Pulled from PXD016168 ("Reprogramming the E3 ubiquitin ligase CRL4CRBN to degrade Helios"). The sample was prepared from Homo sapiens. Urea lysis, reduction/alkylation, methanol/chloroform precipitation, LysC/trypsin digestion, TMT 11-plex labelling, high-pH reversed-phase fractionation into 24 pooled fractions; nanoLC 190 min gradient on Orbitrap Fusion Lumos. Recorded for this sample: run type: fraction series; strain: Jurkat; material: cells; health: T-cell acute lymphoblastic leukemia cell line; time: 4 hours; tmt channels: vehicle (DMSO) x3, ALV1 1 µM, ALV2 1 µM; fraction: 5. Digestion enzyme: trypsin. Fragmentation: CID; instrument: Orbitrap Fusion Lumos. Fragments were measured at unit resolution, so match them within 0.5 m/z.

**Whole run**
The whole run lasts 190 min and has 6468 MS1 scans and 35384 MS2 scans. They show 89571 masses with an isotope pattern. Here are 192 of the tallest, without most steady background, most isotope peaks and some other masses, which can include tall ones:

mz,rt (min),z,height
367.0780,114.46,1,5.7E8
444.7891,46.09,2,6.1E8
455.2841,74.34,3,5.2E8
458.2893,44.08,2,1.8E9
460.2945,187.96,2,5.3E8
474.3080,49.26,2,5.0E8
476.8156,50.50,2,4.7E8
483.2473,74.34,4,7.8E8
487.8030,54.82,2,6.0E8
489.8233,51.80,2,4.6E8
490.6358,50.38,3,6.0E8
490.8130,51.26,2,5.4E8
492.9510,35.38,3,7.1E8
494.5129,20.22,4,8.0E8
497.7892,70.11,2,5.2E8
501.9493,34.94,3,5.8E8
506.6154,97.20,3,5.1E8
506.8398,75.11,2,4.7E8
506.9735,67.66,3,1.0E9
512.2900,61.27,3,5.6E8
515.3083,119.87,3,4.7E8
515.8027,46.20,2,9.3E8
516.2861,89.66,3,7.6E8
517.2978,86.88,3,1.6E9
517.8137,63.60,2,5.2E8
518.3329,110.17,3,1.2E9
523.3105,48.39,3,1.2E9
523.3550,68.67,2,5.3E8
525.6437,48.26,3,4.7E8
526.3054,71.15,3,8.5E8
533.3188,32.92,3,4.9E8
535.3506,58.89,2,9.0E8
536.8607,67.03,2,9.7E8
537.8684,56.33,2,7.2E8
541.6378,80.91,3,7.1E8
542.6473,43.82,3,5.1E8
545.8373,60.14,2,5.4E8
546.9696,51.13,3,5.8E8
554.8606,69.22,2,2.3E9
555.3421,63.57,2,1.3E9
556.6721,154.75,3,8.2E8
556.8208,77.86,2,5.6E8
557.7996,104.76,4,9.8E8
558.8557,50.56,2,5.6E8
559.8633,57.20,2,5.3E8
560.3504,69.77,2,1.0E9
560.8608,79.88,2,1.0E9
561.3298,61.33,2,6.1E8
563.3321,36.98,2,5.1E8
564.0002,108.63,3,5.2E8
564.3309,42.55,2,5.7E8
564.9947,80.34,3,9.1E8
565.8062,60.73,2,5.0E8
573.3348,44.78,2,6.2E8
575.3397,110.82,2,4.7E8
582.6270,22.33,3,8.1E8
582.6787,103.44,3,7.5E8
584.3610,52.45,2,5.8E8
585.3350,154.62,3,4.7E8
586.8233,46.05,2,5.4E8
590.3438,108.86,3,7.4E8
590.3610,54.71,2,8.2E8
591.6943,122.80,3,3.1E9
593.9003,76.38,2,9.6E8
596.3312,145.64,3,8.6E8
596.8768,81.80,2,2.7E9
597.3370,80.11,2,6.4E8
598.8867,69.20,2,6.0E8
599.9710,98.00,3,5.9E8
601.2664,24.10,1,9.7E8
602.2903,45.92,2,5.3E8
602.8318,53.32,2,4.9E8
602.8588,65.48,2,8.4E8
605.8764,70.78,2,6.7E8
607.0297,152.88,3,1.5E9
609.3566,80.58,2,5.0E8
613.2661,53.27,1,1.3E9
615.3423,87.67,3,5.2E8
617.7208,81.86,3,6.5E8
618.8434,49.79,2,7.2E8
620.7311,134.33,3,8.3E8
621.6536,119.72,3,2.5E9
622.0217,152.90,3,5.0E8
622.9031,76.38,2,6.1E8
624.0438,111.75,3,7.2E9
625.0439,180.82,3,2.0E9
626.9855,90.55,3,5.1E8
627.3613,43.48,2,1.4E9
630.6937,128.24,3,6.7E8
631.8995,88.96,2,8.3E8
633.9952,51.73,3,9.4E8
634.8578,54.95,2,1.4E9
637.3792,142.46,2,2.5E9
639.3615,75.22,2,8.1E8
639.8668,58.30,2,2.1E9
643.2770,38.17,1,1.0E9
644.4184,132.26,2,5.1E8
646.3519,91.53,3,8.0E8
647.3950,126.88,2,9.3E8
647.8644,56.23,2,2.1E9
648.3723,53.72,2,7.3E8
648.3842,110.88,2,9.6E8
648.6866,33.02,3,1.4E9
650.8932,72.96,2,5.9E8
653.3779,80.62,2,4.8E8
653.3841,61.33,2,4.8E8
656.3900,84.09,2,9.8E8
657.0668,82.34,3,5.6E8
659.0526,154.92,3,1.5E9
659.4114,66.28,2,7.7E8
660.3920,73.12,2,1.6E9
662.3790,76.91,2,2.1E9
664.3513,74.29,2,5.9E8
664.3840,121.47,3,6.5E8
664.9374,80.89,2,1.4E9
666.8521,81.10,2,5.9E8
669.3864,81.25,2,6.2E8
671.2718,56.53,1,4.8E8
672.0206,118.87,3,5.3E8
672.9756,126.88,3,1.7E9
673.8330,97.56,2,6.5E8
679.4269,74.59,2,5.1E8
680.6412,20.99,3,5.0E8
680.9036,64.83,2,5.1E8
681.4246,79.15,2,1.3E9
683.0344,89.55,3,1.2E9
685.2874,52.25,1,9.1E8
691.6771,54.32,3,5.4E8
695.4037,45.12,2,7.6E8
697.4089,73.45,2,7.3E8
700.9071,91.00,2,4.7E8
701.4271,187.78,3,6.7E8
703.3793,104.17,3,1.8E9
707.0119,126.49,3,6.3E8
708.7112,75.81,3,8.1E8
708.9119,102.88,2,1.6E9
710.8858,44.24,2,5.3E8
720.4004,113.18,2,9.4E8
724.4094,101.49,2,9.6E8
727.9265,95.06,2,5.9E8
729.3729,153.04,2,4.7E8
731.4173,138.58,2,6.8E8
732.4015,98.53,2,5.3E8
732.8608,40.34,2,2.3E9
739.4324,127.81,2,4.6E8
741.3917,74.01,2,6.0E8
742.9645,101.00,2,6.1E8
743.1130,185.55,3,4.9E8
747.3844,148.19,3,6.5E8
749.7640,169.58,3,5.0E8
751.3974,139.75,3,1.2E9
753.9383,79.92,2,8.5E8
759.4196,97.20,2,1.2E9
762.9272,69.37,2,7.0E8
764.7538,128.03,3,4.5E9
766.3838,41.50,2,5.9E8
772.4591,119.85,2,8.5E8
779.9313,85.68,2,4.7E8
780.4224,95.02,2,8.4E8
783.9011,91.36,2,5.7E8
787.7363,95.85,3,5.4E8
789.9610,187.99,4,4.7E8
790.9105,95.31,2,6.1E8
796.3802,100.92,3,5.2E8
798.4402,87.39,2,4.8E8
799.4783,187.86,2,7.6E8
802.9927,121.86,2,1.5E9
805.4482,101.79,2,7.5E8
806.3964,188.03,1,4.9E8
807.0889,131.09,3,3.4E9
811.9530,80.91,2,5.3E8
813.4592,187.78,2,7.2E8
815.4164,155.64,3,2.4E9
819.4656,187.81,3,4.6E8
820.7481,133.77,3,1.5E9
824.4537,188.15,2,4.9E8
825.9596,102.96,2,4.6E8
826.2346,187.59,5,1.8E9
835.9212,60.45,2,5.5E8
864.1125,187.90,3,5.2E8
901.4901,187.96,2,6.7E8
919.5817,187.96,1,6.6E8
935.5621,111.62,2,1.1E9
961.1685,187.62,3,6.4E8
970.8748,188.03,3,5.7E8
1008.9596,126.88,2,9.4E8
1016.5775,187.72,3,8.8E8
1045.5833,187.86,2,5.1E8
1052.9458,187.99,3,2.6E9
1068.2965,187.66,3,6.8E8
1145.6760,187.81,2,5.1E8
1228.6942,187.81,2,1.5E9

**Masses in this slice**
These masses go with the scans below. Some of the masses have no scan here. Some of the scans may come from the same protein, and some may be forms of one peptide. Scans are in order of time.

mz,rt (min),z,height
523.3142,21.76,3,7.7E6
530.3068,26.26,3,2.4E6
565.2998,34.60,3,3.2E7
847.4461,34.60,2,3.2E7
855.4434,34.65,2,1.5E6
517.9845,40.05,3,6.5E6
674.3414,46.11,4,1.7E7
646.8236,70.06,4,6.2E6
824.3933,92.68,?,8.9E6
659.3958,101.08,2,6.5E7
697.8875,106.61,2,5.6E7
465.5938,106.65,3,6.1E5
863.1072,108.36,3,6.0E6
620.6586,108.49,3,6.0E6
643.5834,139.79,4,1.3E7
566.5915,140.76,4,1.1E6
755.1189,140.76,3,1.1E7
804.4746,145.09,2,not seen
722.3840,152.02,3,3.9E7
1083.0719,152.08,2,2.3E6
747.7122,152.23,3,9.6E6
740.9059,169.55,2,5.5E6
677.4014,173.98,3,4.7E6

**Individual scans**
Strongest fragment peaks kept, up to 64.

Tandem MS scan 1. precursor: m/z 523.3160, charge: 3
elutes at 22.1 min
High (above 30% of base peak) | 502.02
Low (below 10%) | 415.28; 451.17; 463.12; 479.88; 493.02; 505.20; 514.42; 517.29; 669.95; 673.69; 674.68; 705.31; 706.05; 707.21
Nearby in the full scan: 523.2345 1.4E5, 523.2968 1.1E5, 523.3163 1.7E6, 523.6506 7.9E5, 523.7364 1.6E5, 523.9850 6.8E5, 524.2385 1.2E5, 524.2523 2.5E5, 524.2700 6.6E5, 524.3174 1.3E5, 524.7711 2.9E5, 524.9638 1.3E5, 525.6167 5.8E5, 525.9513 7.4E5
Best hit: [TMT6plex]-IK[TMT6plex]EEM[Oxidation]SK[TMT6plex] (confidence 90%)
Peak identities:
463.12: y2+
479.88: b4++

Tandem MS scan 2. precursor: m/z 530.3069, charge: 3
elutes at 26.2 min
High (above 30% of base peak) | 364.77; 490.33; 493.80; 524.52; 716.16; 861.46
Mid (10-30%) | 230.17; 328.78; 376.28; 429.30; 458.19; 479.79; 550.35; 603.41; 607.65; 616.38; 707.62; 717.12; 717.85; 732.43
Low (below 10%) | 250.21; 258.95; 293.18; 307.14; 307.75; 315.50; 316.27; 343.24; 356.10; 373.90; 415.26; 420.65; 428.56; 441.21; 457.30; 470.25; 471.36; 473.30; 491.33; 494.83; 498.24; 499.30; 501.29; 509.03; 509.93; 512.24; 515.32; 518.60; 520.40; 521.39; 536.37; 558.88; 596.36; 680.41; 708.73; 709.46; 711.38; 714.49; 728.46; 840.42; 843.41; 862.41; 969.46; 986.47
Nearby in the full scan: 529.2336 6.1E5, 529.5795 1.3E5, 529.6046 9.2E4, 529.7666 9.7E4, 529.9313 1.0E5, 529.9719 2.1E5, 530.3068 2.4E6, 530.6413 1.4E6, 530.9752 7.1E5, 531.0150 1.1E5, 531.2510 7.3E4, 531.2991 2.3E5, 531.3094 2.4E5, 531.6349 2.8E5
Best hit: [TMT6plex]-IRNDEELNK[TMT6plex] (confidence 99%)
Peak identities:
250.21: b2++
343.24: b1+
364.77: b4++
376.28: y1+
429.30: b5++
473.30: y2-NH3+
479.79: y6-H2O++
490.33: y2+
491.33: y2+ isotope
493.80: b6++
524.52: parent-H2O+++
550.35: b7++
596.36: b3-NH3+
603.41: y3+
607.65: b8++
728.46: b4+
732.43: y4+
861.46: y5+
862.41: y5+ isotope
986.47: b6+

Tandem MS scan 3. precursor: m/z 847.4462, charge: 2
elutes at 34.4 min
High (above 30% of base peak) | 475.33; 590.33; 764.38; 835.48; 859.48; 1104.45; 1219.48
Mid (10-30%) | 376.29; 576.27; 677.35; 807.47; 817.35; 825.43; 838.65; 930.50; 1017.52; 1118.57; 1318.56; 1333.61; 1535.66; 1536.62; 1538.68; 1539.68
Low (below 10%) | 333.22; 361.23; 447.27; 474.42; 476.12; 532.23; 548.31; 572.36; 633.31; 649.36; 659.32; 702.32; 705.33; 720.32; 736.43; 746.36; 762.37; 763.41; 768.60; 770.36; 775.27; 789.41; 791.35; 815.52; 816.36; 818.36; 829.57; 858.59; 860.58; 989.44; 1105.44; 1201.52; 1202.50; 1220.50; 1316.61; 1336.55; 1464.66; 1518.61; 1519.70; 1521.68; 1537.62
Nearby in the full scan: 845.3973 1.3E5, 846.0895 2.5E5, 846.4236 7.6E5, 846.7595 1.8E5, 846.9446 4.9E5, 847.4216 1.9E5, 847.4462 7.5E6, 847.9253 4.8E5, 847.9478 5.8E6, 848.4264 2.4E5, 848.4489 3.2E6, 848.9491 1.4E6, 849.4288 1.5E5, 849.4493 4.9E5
Best hit: [TMT6plex]-MNTTSAPGDDVK[TMT6plex] (confidence 99%)
Peak identities:
333.22: a1+
361.23: b1+
376.29: y1+
447.27: a2+
475.33: y2+
548.31: a3+
572.36: y3-H2O+
576.27: b3+
590.33: y3+
649.36: a4+
659.32: b4-H2O+
677.35: b4+
705.33: y4+
736.43: a5+
746.36: b5-H2O+
762.37: y5+
763.41: y5+ isotope
764.38: b5+
807.47: a6+
817.35: b6-H2O+
835.48: b6+
838.65: parent-H2O++
859.48: y6+
860.58: y6+ isotope
930.50: y7+
989.44: b8+
1017.52: y8+
1104.45: b9+
1105.44: b9+ isotope
1118.57: y9+
1219.48: b10+ or y10+
1316.61: y11-NH3+
1318.56: b11+
1333.61: y11+

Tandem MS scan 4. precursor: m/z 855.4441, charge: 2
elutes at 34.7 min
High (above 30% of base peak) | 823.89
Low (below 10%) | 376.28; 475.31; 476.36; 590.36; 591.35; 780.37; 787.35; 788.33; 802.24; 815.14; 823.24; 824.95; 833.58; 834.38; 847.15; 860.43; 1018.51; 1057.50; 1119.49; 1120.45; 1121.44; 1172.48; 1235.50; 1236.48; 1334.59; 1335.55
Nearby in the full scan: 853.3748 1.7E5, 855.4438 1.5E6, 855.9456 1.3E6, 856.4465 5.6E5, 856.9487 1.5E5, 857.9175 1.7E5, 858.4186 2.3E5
Relative to scan 3, this peptide measures about 16.00 Da heavier. Recurring here: scan 3's y1+, y2+ and y3+. Moved by the same mass: scan 3's b5+ to 780.37, b9+ to 1120.45, b11+ to 1334.59.
Best hit: [TMT6plex]-M[Oxidation]NTTSAPGDDVK[TMT6plex] (confidence 90%)
Peak identities:
376.28: y1+
475.31: y2+
590.36: y3+
780.37: b5+
847.15: parent-NH3++
1120.45: b9+
1235.50: b10+
1334.59: b11+
1335.55: b11+ isotope

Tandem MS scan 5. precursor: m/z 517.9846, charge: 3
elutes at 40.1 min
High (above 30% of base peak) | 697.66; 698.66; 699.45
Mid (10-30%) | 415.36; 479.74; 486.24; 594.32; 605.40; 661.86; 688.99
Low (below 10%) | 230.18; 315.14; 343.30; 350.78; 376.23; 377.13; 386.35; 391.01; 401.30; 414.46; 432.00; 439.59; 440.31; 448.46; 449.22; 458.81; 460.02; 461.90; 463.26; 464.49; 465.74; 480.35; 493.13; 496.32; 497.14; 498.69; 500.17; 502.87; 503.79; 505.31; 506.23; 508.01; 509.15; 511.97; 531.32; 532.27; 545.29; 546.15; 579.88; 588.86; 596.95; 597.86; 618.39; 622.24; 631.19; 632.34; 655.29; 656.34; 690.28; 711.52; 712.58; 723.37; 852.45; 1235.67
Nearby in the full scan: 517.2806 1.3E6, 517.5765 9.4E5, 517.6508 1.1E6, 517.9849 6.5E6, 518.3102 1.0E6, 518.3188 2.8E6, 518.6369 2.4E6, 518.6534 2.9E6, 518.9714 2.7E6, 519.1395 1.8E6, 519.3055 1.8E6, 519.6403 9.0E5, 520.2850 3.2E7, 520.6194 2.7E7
Best hit: [TMT6plex]-IK[TMT6plex]EEMSK[TMT6plex] (confidence 99%)
Peak identities:
343.30: b1+
350.78: b2++
376.23: y1+
377.13: y1+ isotope
415.36: b3++
463.26: y2+
479.74: b4++
511.97: parent-H2O+++
545.29: b5++
588.86: b6++
594.32: y3+
605.40: y6++
723.37: y4+
852.45: y5+

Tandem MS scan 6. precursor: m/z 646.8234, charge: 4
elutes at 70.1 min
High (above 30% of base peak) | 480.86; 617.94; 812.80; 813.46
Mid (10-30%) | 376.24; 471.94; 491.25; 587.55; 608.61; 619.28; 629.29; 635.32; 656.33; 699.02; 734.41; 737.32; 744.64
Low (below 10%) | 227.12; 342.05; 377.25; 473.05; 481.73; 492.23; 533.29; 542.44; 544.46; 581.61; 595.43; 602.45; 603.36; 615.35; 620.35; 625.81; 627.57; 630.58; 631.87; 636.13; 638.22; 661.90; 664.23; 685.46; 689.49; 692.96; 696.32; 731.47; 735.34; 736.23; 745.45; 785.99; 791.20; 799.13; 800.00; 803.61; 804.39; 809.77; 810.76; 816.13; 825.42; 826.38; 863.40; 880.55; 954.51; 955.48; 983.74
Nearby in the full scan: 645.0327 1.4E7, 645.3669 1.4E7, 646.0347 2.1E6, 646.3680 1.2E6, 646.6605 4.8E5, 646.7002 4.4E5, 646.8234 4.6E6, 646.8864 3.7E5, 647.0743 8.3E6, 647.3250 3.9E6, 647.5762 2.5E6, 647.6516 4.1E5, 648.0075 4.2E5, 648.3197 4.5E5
Best hit: [TMT6plex]-AFFTEEYVRDHPEDQDK[TMT6plex] (confidence 99%)
Peak identities:
376.24: y1+
377.25: y1+ isotope
480.86: y6++
491.25: y2+
492.23: y2+ isotope
587.55: y12+++
595.43: b3+
608.61: b8++
617.94: b13+++
619.28: y3+
620.35: y3+ isotope
656.33: b14+++
696.32: b4+
699.02: b15+++
734.41: y4+ or y10++
737.32: b16+++
744.64: b10++
804.39: b11-NH3++ or b11-H2O++
812.80: b11++
825.42: b5+
826.38: b5+ isotope
863.40: y5+
880.55: y12++
954.51: b6+

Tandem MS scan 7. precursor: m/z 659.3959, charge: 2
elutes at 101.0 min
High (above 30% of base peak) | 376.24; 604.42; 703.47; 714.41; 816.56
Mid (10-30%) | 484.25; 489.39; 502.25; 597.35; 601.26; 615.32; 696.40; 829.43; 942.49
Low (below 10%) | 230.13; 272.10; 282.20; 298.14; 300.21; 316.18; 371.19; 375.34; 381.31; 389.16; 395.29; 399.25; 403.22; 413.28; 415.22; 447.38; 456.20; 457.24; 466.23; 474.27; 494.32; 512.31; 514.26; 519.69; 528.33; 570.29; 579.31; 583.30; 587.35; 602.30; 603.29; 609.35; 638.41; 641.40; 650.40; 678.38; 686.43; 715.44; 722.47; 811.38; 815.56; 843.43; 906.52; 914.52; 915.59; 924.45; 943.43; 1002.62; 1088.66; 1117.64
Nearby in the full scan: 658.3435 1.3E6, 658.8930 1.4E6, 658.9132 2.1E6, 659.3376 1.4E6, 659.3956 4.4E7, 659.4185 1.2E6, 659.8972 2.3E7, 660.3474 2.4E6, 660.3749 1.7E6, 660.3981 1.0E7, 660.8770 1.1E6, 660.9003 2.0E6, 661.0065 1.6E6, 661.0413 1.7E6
Best hit: ISDSVLVDIK[TMT6plex] (confidence 99%)
Peak identities:
376.24: y1+
403.22: b4+
474.27: a5+
484.25: b5-H2O+
489.39: y2+
502.25: b5+
597.35: b6-H2O+
604.42: y3+
615.32: b6+
650.40: parent-H2O++
696.40: b7-H2O+
703.47: y4+
714.41: b7+
715.44: b7+ isotope
811.38: b8-H2O+
816.56: y5+
829.43: b8+
914.52: a9+
915.59: y6+
924.45: b9-H2O+
942.49: b9+
943.43: b9+ isotope
1002.62: y7+

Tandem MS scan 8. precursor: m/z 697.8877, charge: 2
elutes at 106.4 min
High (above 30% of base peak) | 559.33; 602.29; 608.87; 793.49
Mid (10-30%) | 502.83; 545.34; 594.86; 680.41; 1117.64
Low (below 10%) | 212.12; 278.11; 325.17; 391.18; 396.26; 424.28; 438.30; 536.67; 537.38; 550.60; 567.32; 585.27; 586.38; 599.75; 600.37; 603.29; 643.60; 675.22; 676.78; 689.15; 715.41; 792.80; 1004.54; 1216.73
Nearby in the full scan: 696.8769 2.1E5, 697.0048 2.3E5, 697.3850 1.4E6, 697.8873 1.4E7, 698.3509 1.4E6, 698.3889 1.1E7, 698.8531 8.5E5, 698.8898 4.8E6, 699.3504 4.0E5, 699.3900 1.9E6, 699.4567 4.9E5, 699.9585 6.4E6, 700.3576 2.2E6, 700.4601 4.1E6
Best hit: [TMT6plex]-AHEILPNLVC[Carbamidomethyl] (confidence 99%)
Peak identities:
278.11: y2+
391.18: y3+
438.30: b2+
502.83: b7++
559.33: b8++
567.32: b3+
602.29: y5+
603.29: y5+ isotope
608.87: b9++
680.41: b4+
689.15: parent-H2O++
715.41: y6+
793.49: b5+
1004.54: b7+
1117.64: b8+
1216.73: b9+

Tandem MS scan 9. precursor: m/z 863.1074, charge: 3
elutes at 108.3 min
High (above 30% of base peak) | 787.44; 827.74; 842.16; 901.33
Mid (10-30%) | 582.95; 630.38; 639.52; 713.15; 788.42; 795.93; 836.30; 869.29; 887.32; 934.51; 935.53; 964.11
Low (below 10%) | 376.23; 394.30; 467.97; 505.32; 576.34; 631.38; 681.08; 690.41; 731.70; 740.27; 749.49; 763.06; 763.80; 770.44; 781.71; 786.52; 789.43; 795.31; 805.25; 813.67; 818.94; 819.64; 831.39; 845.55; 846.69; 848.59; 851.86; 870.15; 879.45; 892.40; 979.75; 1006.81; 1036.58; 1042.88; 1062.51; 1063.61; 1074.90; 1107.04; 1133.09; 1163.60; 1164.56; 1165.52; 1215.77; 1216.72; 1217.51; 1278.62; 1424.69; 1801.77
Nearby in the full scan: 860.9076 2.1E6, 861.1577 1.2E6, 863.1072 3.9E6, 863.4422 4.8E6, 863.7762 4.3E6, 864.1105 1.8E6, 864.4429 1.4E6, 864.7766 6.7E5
Best hit: [TMT6plex]-REDFQMQLM[Oxidation]TQFPNAEK[TMT6plex] (confidence 99%)
Peak identities:
376.23: y1+
394.30: y5++
505.32: y2+
576.34: y3+
630.38: b3+ or b8-H2O++
639.52: b8++
690.41: y4+
713.15: b9++
770.44: y5-NH3+
787.44: y5+
788.42: y5+ isotope
827.74: b11++
842.16: y12++
887.32: b5-H2O+
901.33: b12++
934.51: y6+
935.53: y6+ isotope
979.75: y14++
1036.58: b6+
1062.51: y7+
1063.61: y7+ isotope
1163.60: y8+
1164.56: b7+
1165.52: b7+ isotope
1424.69: b9+

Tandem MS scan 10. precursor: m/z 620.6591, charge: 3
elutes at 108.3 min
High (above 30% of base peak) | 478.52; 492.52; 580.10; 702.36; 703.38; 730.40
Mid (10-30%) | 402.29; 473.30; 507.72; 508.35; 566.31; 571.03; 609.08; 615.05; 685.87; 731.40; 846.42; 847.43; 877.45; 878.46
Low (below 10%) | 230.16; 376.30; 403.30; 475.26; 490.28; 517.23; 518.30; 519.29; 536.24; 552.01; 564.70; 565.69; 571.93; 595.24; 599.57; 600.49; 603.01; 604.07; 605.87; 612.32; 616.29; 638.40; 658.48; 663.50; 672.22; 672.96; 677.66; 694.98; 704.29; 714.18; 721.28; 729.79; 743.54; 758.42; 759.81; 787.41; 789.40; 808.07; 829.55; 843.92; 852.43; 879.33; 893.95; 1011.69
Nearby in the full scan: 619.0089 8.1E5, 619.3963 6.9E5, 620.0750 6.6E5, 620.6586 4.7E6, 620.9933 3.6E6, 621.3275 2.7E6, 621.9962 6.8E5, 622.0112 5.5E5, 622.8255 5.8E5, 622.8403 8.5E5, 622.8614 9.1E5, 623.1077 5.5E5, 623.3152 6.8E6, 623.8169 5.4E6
Best hit: [TMT6plex]-IFPDSGHFNVDNIR (confidence 99%)
Peak identities:
402.29: y3+
403.30: y3+ isotope
473.30: b2-NH3+
490.28: b2+
492.52: b7++
507.72: y8++
517.23: y4+
536.24: y9++
565.69: b8++
580.10: y10++
685.87: y12++
702.36: b4+
729.79: b11++
730.40: y6+
731.40: y6+ isotope
789.40: b5+
846.42: b6+
877.45: y7+

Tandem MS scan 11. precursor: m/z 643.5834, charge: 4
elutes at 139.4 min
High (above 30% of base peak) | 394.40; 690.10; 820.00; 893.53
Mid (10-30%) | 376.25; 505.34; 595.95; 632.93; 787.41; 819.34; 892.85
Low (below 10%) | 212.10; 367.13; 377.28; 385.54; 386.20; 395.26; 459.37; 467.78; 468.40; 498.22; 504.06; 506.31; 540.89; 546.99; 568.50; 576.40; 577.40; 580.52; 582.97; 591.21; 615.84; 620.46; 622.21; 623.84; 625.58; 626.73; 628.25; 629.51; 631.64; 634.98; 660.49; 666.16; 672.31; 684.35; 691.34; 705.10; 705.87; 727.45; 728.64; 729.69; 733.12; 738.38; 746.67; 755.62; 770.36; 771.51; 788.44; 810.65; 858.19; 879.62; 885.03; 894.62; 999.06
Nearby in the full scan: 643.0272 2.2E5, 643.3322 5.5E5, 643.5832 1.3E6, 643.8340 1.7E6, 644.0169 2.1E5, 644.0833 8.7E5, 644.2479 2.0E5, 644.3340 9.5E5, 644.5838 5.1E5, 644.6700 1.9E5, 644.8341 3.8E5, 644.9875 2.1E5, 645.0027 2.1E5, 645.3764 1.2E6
Relative to scan 9, this peptide measures about 16.00 Da lighter. Shared peaks include that scan's y1+, y2+, y3+, y5+ and y5++. Shifted by that mass, divided by the ion's charge: that scan's b9++ to 705.10, b11++ to 819.34, b12++ to 892.85.
Best hit: [TMT6plex]-REDFQMQLMTQFPNAEK[TMT6plex] (confidence 99%)
Peak identities:
376.25: y1+
377.28: y1+ isotope
386.20: b1+
394.40: y5++
467.78: y6++
498.22: b2-NH3+
505.34: y2+
506.31: y2+ isotope
576.40: y3+
577.40: y3+ isotope
705.10: b9++
770.36: y5-NH3+
771.51: y5-NH3+ isotope
787.41: y5+
788.44: y5+ isotope
819.34: b11++
892.85: b12++

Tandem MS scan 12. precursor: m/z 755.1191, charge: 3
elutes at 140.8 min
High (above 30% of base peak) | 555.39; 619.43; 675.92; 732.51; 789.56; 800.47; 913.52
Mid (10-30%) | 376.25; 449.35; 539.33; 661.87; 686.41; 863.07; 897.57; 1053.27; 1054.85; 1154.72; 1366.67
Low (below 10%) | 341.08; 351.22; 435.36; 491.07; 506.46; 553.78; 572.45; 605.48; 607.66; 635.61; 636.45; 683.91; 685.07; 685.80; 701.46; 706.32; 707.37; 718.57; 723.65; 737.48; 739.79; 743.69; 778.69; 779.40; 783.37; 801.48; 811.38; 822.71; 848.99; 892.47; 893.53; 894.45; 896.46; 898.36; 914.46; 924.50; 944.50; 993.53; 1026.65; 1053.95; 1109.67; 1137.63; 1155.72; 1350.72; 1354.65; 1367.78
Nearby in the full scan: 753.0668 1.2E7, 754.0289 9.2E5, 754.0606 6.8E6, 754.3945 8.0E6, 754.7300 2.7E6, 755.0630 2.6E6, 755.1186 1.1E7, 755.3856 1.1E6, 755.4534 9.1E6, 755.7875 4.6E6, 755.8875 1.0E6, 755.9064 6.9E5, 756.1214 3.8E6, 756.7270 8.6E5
Best hit: [TMT6plex]-NK[TMT6plex]PVPDQIINFYK[TMT6plex] (confidence 99%)
Peak identities:
351.22: b2++
376.25: y1+
449.35: b4++
539.33: y2+
555.39: b6++
619.43: b7++
675.92: b8++
683.91: y9++
686.41: y3+
701.46: b2+
732.51: b9++
783.37: y4-NH3+
789.56: b10++
800.47: y4+
801.48: y4+ isotope
863.07: b11++
896.46: y5-NH3+
897.57: b4+
913.52: y5+
914.46: y5+ isotope
944.50: b12++
1026.65: y6+
1109.67: b6+
1137.63: y7-NH3+
1154.72: y7+
1155.72: y7+ isotope
1350.72: b8+
1366.67: y9+
1367.78: y9+ isotope

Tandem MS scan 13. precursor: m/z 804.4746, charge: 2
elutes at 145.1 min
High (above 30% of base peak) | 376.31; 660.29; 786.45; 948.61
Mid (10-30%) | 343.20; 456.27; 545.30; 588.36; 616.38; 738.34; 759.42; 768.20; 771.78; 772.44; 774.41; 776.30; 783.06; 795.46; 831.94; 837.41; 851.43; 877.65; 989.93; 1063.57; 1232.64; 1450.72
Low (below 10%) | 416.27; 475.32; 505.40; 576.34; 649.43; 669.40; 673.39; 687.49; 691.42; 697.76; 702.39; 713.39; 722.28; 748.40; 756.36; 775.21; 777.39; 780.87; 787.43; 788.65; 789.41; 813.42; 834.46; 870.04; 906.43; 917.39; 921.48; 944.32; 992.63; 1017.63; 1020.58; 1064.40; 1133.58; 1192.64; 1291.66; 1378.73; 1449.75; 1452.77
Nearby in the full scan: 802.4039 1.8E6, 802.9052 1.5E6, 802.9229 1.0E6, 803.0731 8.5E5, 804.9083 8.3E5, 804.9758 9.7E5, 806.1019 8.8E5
Best hit: [TMT6plex]-SVEN[Deamidated]FVNLVK[TMT6plex] (confidence 99%)
Peak identities:
376.31: y1+
416.27: b2+
475.32: y2+
545.30: b3+
588.36: y3+
660.29: b4+
702.39: y4+
795.46: parent-H2O++
906.43: b6+
948.61: y6+
1020.58: b7+
1063.57: y7+
1064.40: y7+ isotope
1133.58: b8+
1192.64: y8+
1232.64: b9+
1291.66: y9+

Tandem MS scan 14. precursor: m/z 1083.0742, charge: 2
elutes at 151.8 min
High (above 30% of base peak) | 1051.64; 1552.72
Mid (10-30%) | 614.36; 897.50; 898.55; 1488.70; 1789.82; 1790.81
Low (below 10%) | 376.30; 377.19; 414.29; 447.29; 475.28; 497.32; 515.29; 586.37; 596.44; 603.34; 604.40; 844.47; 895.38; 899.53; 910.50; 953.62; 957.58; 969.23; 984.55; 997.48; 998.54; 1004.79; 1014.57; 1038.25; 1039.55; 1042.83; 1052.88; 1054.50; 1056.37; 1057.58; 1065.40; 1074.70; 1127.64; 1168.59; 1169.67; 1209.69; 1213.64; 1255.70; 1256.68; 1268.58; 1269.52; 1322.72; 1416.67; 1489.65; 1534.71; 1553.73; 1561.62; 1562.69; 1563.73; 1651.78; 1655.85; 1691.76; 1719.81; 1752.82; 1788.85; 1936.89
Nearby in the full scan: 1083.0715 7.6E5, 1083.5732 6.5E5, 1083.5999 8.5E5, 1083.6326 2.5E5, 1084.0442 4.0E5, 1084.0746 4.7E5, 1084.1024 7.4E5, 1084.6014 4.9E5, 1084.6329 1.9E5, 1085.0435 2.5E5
Best hit: [TMT6plex]-FPEFC[Carbamidomethyl]SSPSPPVEVK[TMT6plex] (confidence 99%)
Peak identities:
376.30: y1+
377.19: b1+
475.28: y2+
586.37: y3-H2O+
603.34: b3+
604.40: y3+
897.50: y6+
910.50: b5+
984.55: y7+
997.48: b6+
1168.59: y9+
1255.70: y10+
1268.58: b9+
1561.62: b12+
1562.69: y12+
1563.73: y12+ isotope
1691.76: y13+
1788.85: y14+
1789.82: b14+
1790.81: b14+ isotope

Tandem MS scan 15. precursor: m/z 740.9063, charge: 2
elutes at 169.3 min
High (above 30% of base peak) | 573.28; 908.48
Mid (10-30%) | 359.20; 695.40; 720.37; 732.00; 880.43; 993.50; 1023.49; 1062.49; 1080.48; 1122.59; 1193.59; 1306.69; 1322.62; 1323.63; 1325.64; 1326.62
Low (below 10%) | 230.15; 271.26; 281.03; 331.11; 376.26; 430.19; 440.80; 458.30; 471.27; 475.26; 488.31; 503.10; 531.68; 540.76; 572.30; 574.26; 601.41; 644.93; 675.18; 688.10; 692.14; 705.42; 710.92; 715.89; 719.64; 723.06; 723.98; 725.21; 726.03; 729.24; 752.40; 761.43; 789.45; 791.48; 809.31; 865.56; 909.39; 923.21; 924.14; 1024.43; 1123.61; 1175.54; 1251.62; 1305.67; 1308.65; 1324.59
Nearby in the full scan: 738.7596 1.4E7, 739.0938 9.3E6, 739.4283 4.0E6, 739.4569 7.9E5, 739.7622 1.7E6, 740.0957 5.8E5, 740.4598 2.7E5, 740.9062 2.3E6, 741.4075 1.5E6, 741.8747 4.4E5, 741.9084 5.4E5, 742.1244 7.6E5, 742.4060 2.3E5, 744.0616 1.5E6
Best hit: [TMT6plex]-EVDFC[Carbamidomethyl]ISLLR (confidence 99%)
Peak identities:
271.26: y2-NH3+
331.11: a1+
359.20: b1+
430.19: a2+
458.30: b2+
471.27: y4-NH3+
488.31: y4+
573.28: b3+
574.26: b3+ isotope
601.41: y5+
720.37: b4+
732.00: parent-H2O++
761.43: y6+
880.43: b5+
908.48: y7+
909.39: y7+ isotope
993.50: b6+
1023.49: y8+
1024.43: y8+ isotope
1062.49: b7-H2O+
1080.48: b7+
1122.59: y9+
1123.61: y9+ isotope
1175.54: b8-H2O+
1193.59: b8+
1306.69: b9+

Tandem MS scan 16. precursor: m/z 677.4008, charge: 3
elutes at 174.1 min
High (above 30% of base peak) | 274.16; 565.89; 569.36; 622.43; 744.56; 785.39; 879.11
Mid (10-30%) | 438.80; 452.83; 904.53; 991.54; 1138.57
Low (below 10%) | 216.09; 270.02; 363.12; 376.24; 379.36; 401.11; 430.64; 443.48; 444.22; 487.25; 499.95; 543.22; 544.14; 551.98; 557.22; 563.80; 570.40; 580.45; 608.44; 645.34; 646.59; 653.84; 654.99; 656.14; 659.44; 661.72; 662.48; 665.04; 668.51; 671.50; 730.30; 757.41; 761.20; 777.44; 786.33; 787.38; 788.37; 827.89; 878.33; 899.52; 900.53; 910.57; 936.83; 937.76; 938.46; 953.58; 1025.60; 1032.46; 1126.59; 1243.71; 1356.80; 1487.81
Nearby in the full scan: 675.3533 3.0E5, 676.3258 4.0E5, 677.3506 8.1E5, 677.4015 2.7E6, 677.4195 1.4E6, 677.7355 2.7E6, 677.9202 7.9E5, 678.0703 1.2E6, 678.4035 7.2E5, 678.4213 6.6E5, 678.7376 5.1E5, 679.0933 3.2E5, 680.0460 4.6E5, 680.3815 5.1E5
Best hit: [TMT6plex]-K[TMT6plex]LGFPEIIMPGDVR (confidence 99%)
Peak identities:
274.16: y2+
379.36: b3++
452.83: b4++
543.22: y5+
544.14: y5+ isotope
563.80: y10++
565.89: b6++
622.43: b7++
744.56: b9++
757.41: b3+
787.38: y7+
788.37: y7+ isotope
879.11: b12++
900.53: y8+
904.53: b4+
1126.59: y10+
1243.71: b7+
1356.80: b8+
1487.81: b9+

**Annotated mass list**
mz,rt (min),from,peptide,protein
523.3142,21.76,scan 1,[TMT6plex]-IK[TMT6plex]EEM[Oxidation]SK[TMT6plex],DOCK2
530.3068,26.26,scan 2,[TMT6plex]-IRNDEELNK[TMT6plex],H2AC4 (or a close relative)
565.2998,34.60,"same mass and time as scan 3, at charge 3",[TMT6plex]-MNTTSAPGDDVK[TMT6plex],DOCK2
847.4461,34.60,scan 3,[TMT6plex]-MNTTSAPGDDVK[TMT6plex],DOCK2
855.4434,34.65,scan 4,[TMT6plex]-M[Oxidation]NTTSAPGDDVK[TMT6plex],DOCK2
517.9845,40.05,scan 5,[TMT6plex]-IK[TMT6plex]EEMSK[TMT6plex],DOCK2
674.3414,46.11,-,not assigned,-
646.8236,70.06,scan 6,[TMT6plex]-AFFTEEYVRDHPEDQDK[TMT6plex],DOCK2
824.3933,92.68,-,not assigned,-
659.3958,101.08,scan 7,ISDSVLVDIK[TMT6plex],CCT5
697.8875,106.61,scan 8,[TMT6plex]-AHEILPNLVC[Carbamidomethyl],CCT8
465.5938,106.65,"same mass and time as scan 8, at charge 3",[TMT6plex]-AHEILPNLVC[Carbamidomethyl],CCT8
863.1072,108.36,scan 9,[TMT6plex]-REDFQMQLM[Oxidation]TQFPNAEK[TMT6plex],DOCK2
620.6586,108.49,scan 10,[TMT6plex]-IFPDSGHFNVDNIR,CCT8
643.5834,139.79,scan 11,[TMT6plex]-REDFQMQLMTQFPNAEK[TMT6plex],DOCK2
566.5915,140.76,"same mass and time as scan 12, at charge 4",[TMT6plex]-NK[TMT6plex]PVPDQIINFYK[TMT6plex],DOCK2
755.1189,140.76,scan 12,[TMT6plex]-NK[TMT6plex]PVPDQIINFYK[TMT6plex],DOCK2
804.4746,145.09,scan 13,[TMT6plex]-SVEN[Deamidated]FVNLVK[TMT6plex],DOCK2
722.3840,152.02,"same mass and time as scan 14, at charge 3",[TMT6plex]-FPEFC[Carbamidomethyl]SSPSPPVEVK[TMT6plex],INTS3
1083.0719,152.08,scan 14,[TMT6plex]-FPEFC[Carbamidomethyl]SSPSPPVEVK[TMT6plex],INTS3
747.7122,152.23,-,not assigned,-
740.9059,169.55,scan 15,[TMT6plex]-EVDFC[Carbamidomethyl]ISLLR,INTS3
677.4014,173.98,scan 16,[TMT6plex]-K[TMT6plex]LGFPEIIMPGDVR,DOCK2

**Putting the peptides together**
- Scans 1, 3, 4, 5, 6, 9, 11, 12, 13 and 16: 7 peptides of Dedicator of cytokinesis protein 2 (DOCK2, Q92608). These scans cover residues 198-204, 410-423, 1170-1179, 1371-1399, 1423-1435 and 1549-1565 of its 1830 residues.
- Scans 8 and 10: 2 peptides of T-complex protein 1 subunit theta (CCT8, P50990). These scans cover residues 139-148 and 190-203 of its 548 residues.
- Scans 14 and 15: 2 peptides of Integrator complex subunit 3 (INTS3, Q68E01). These scans cover residues 233-242 and 494-508 of its 1043 residues.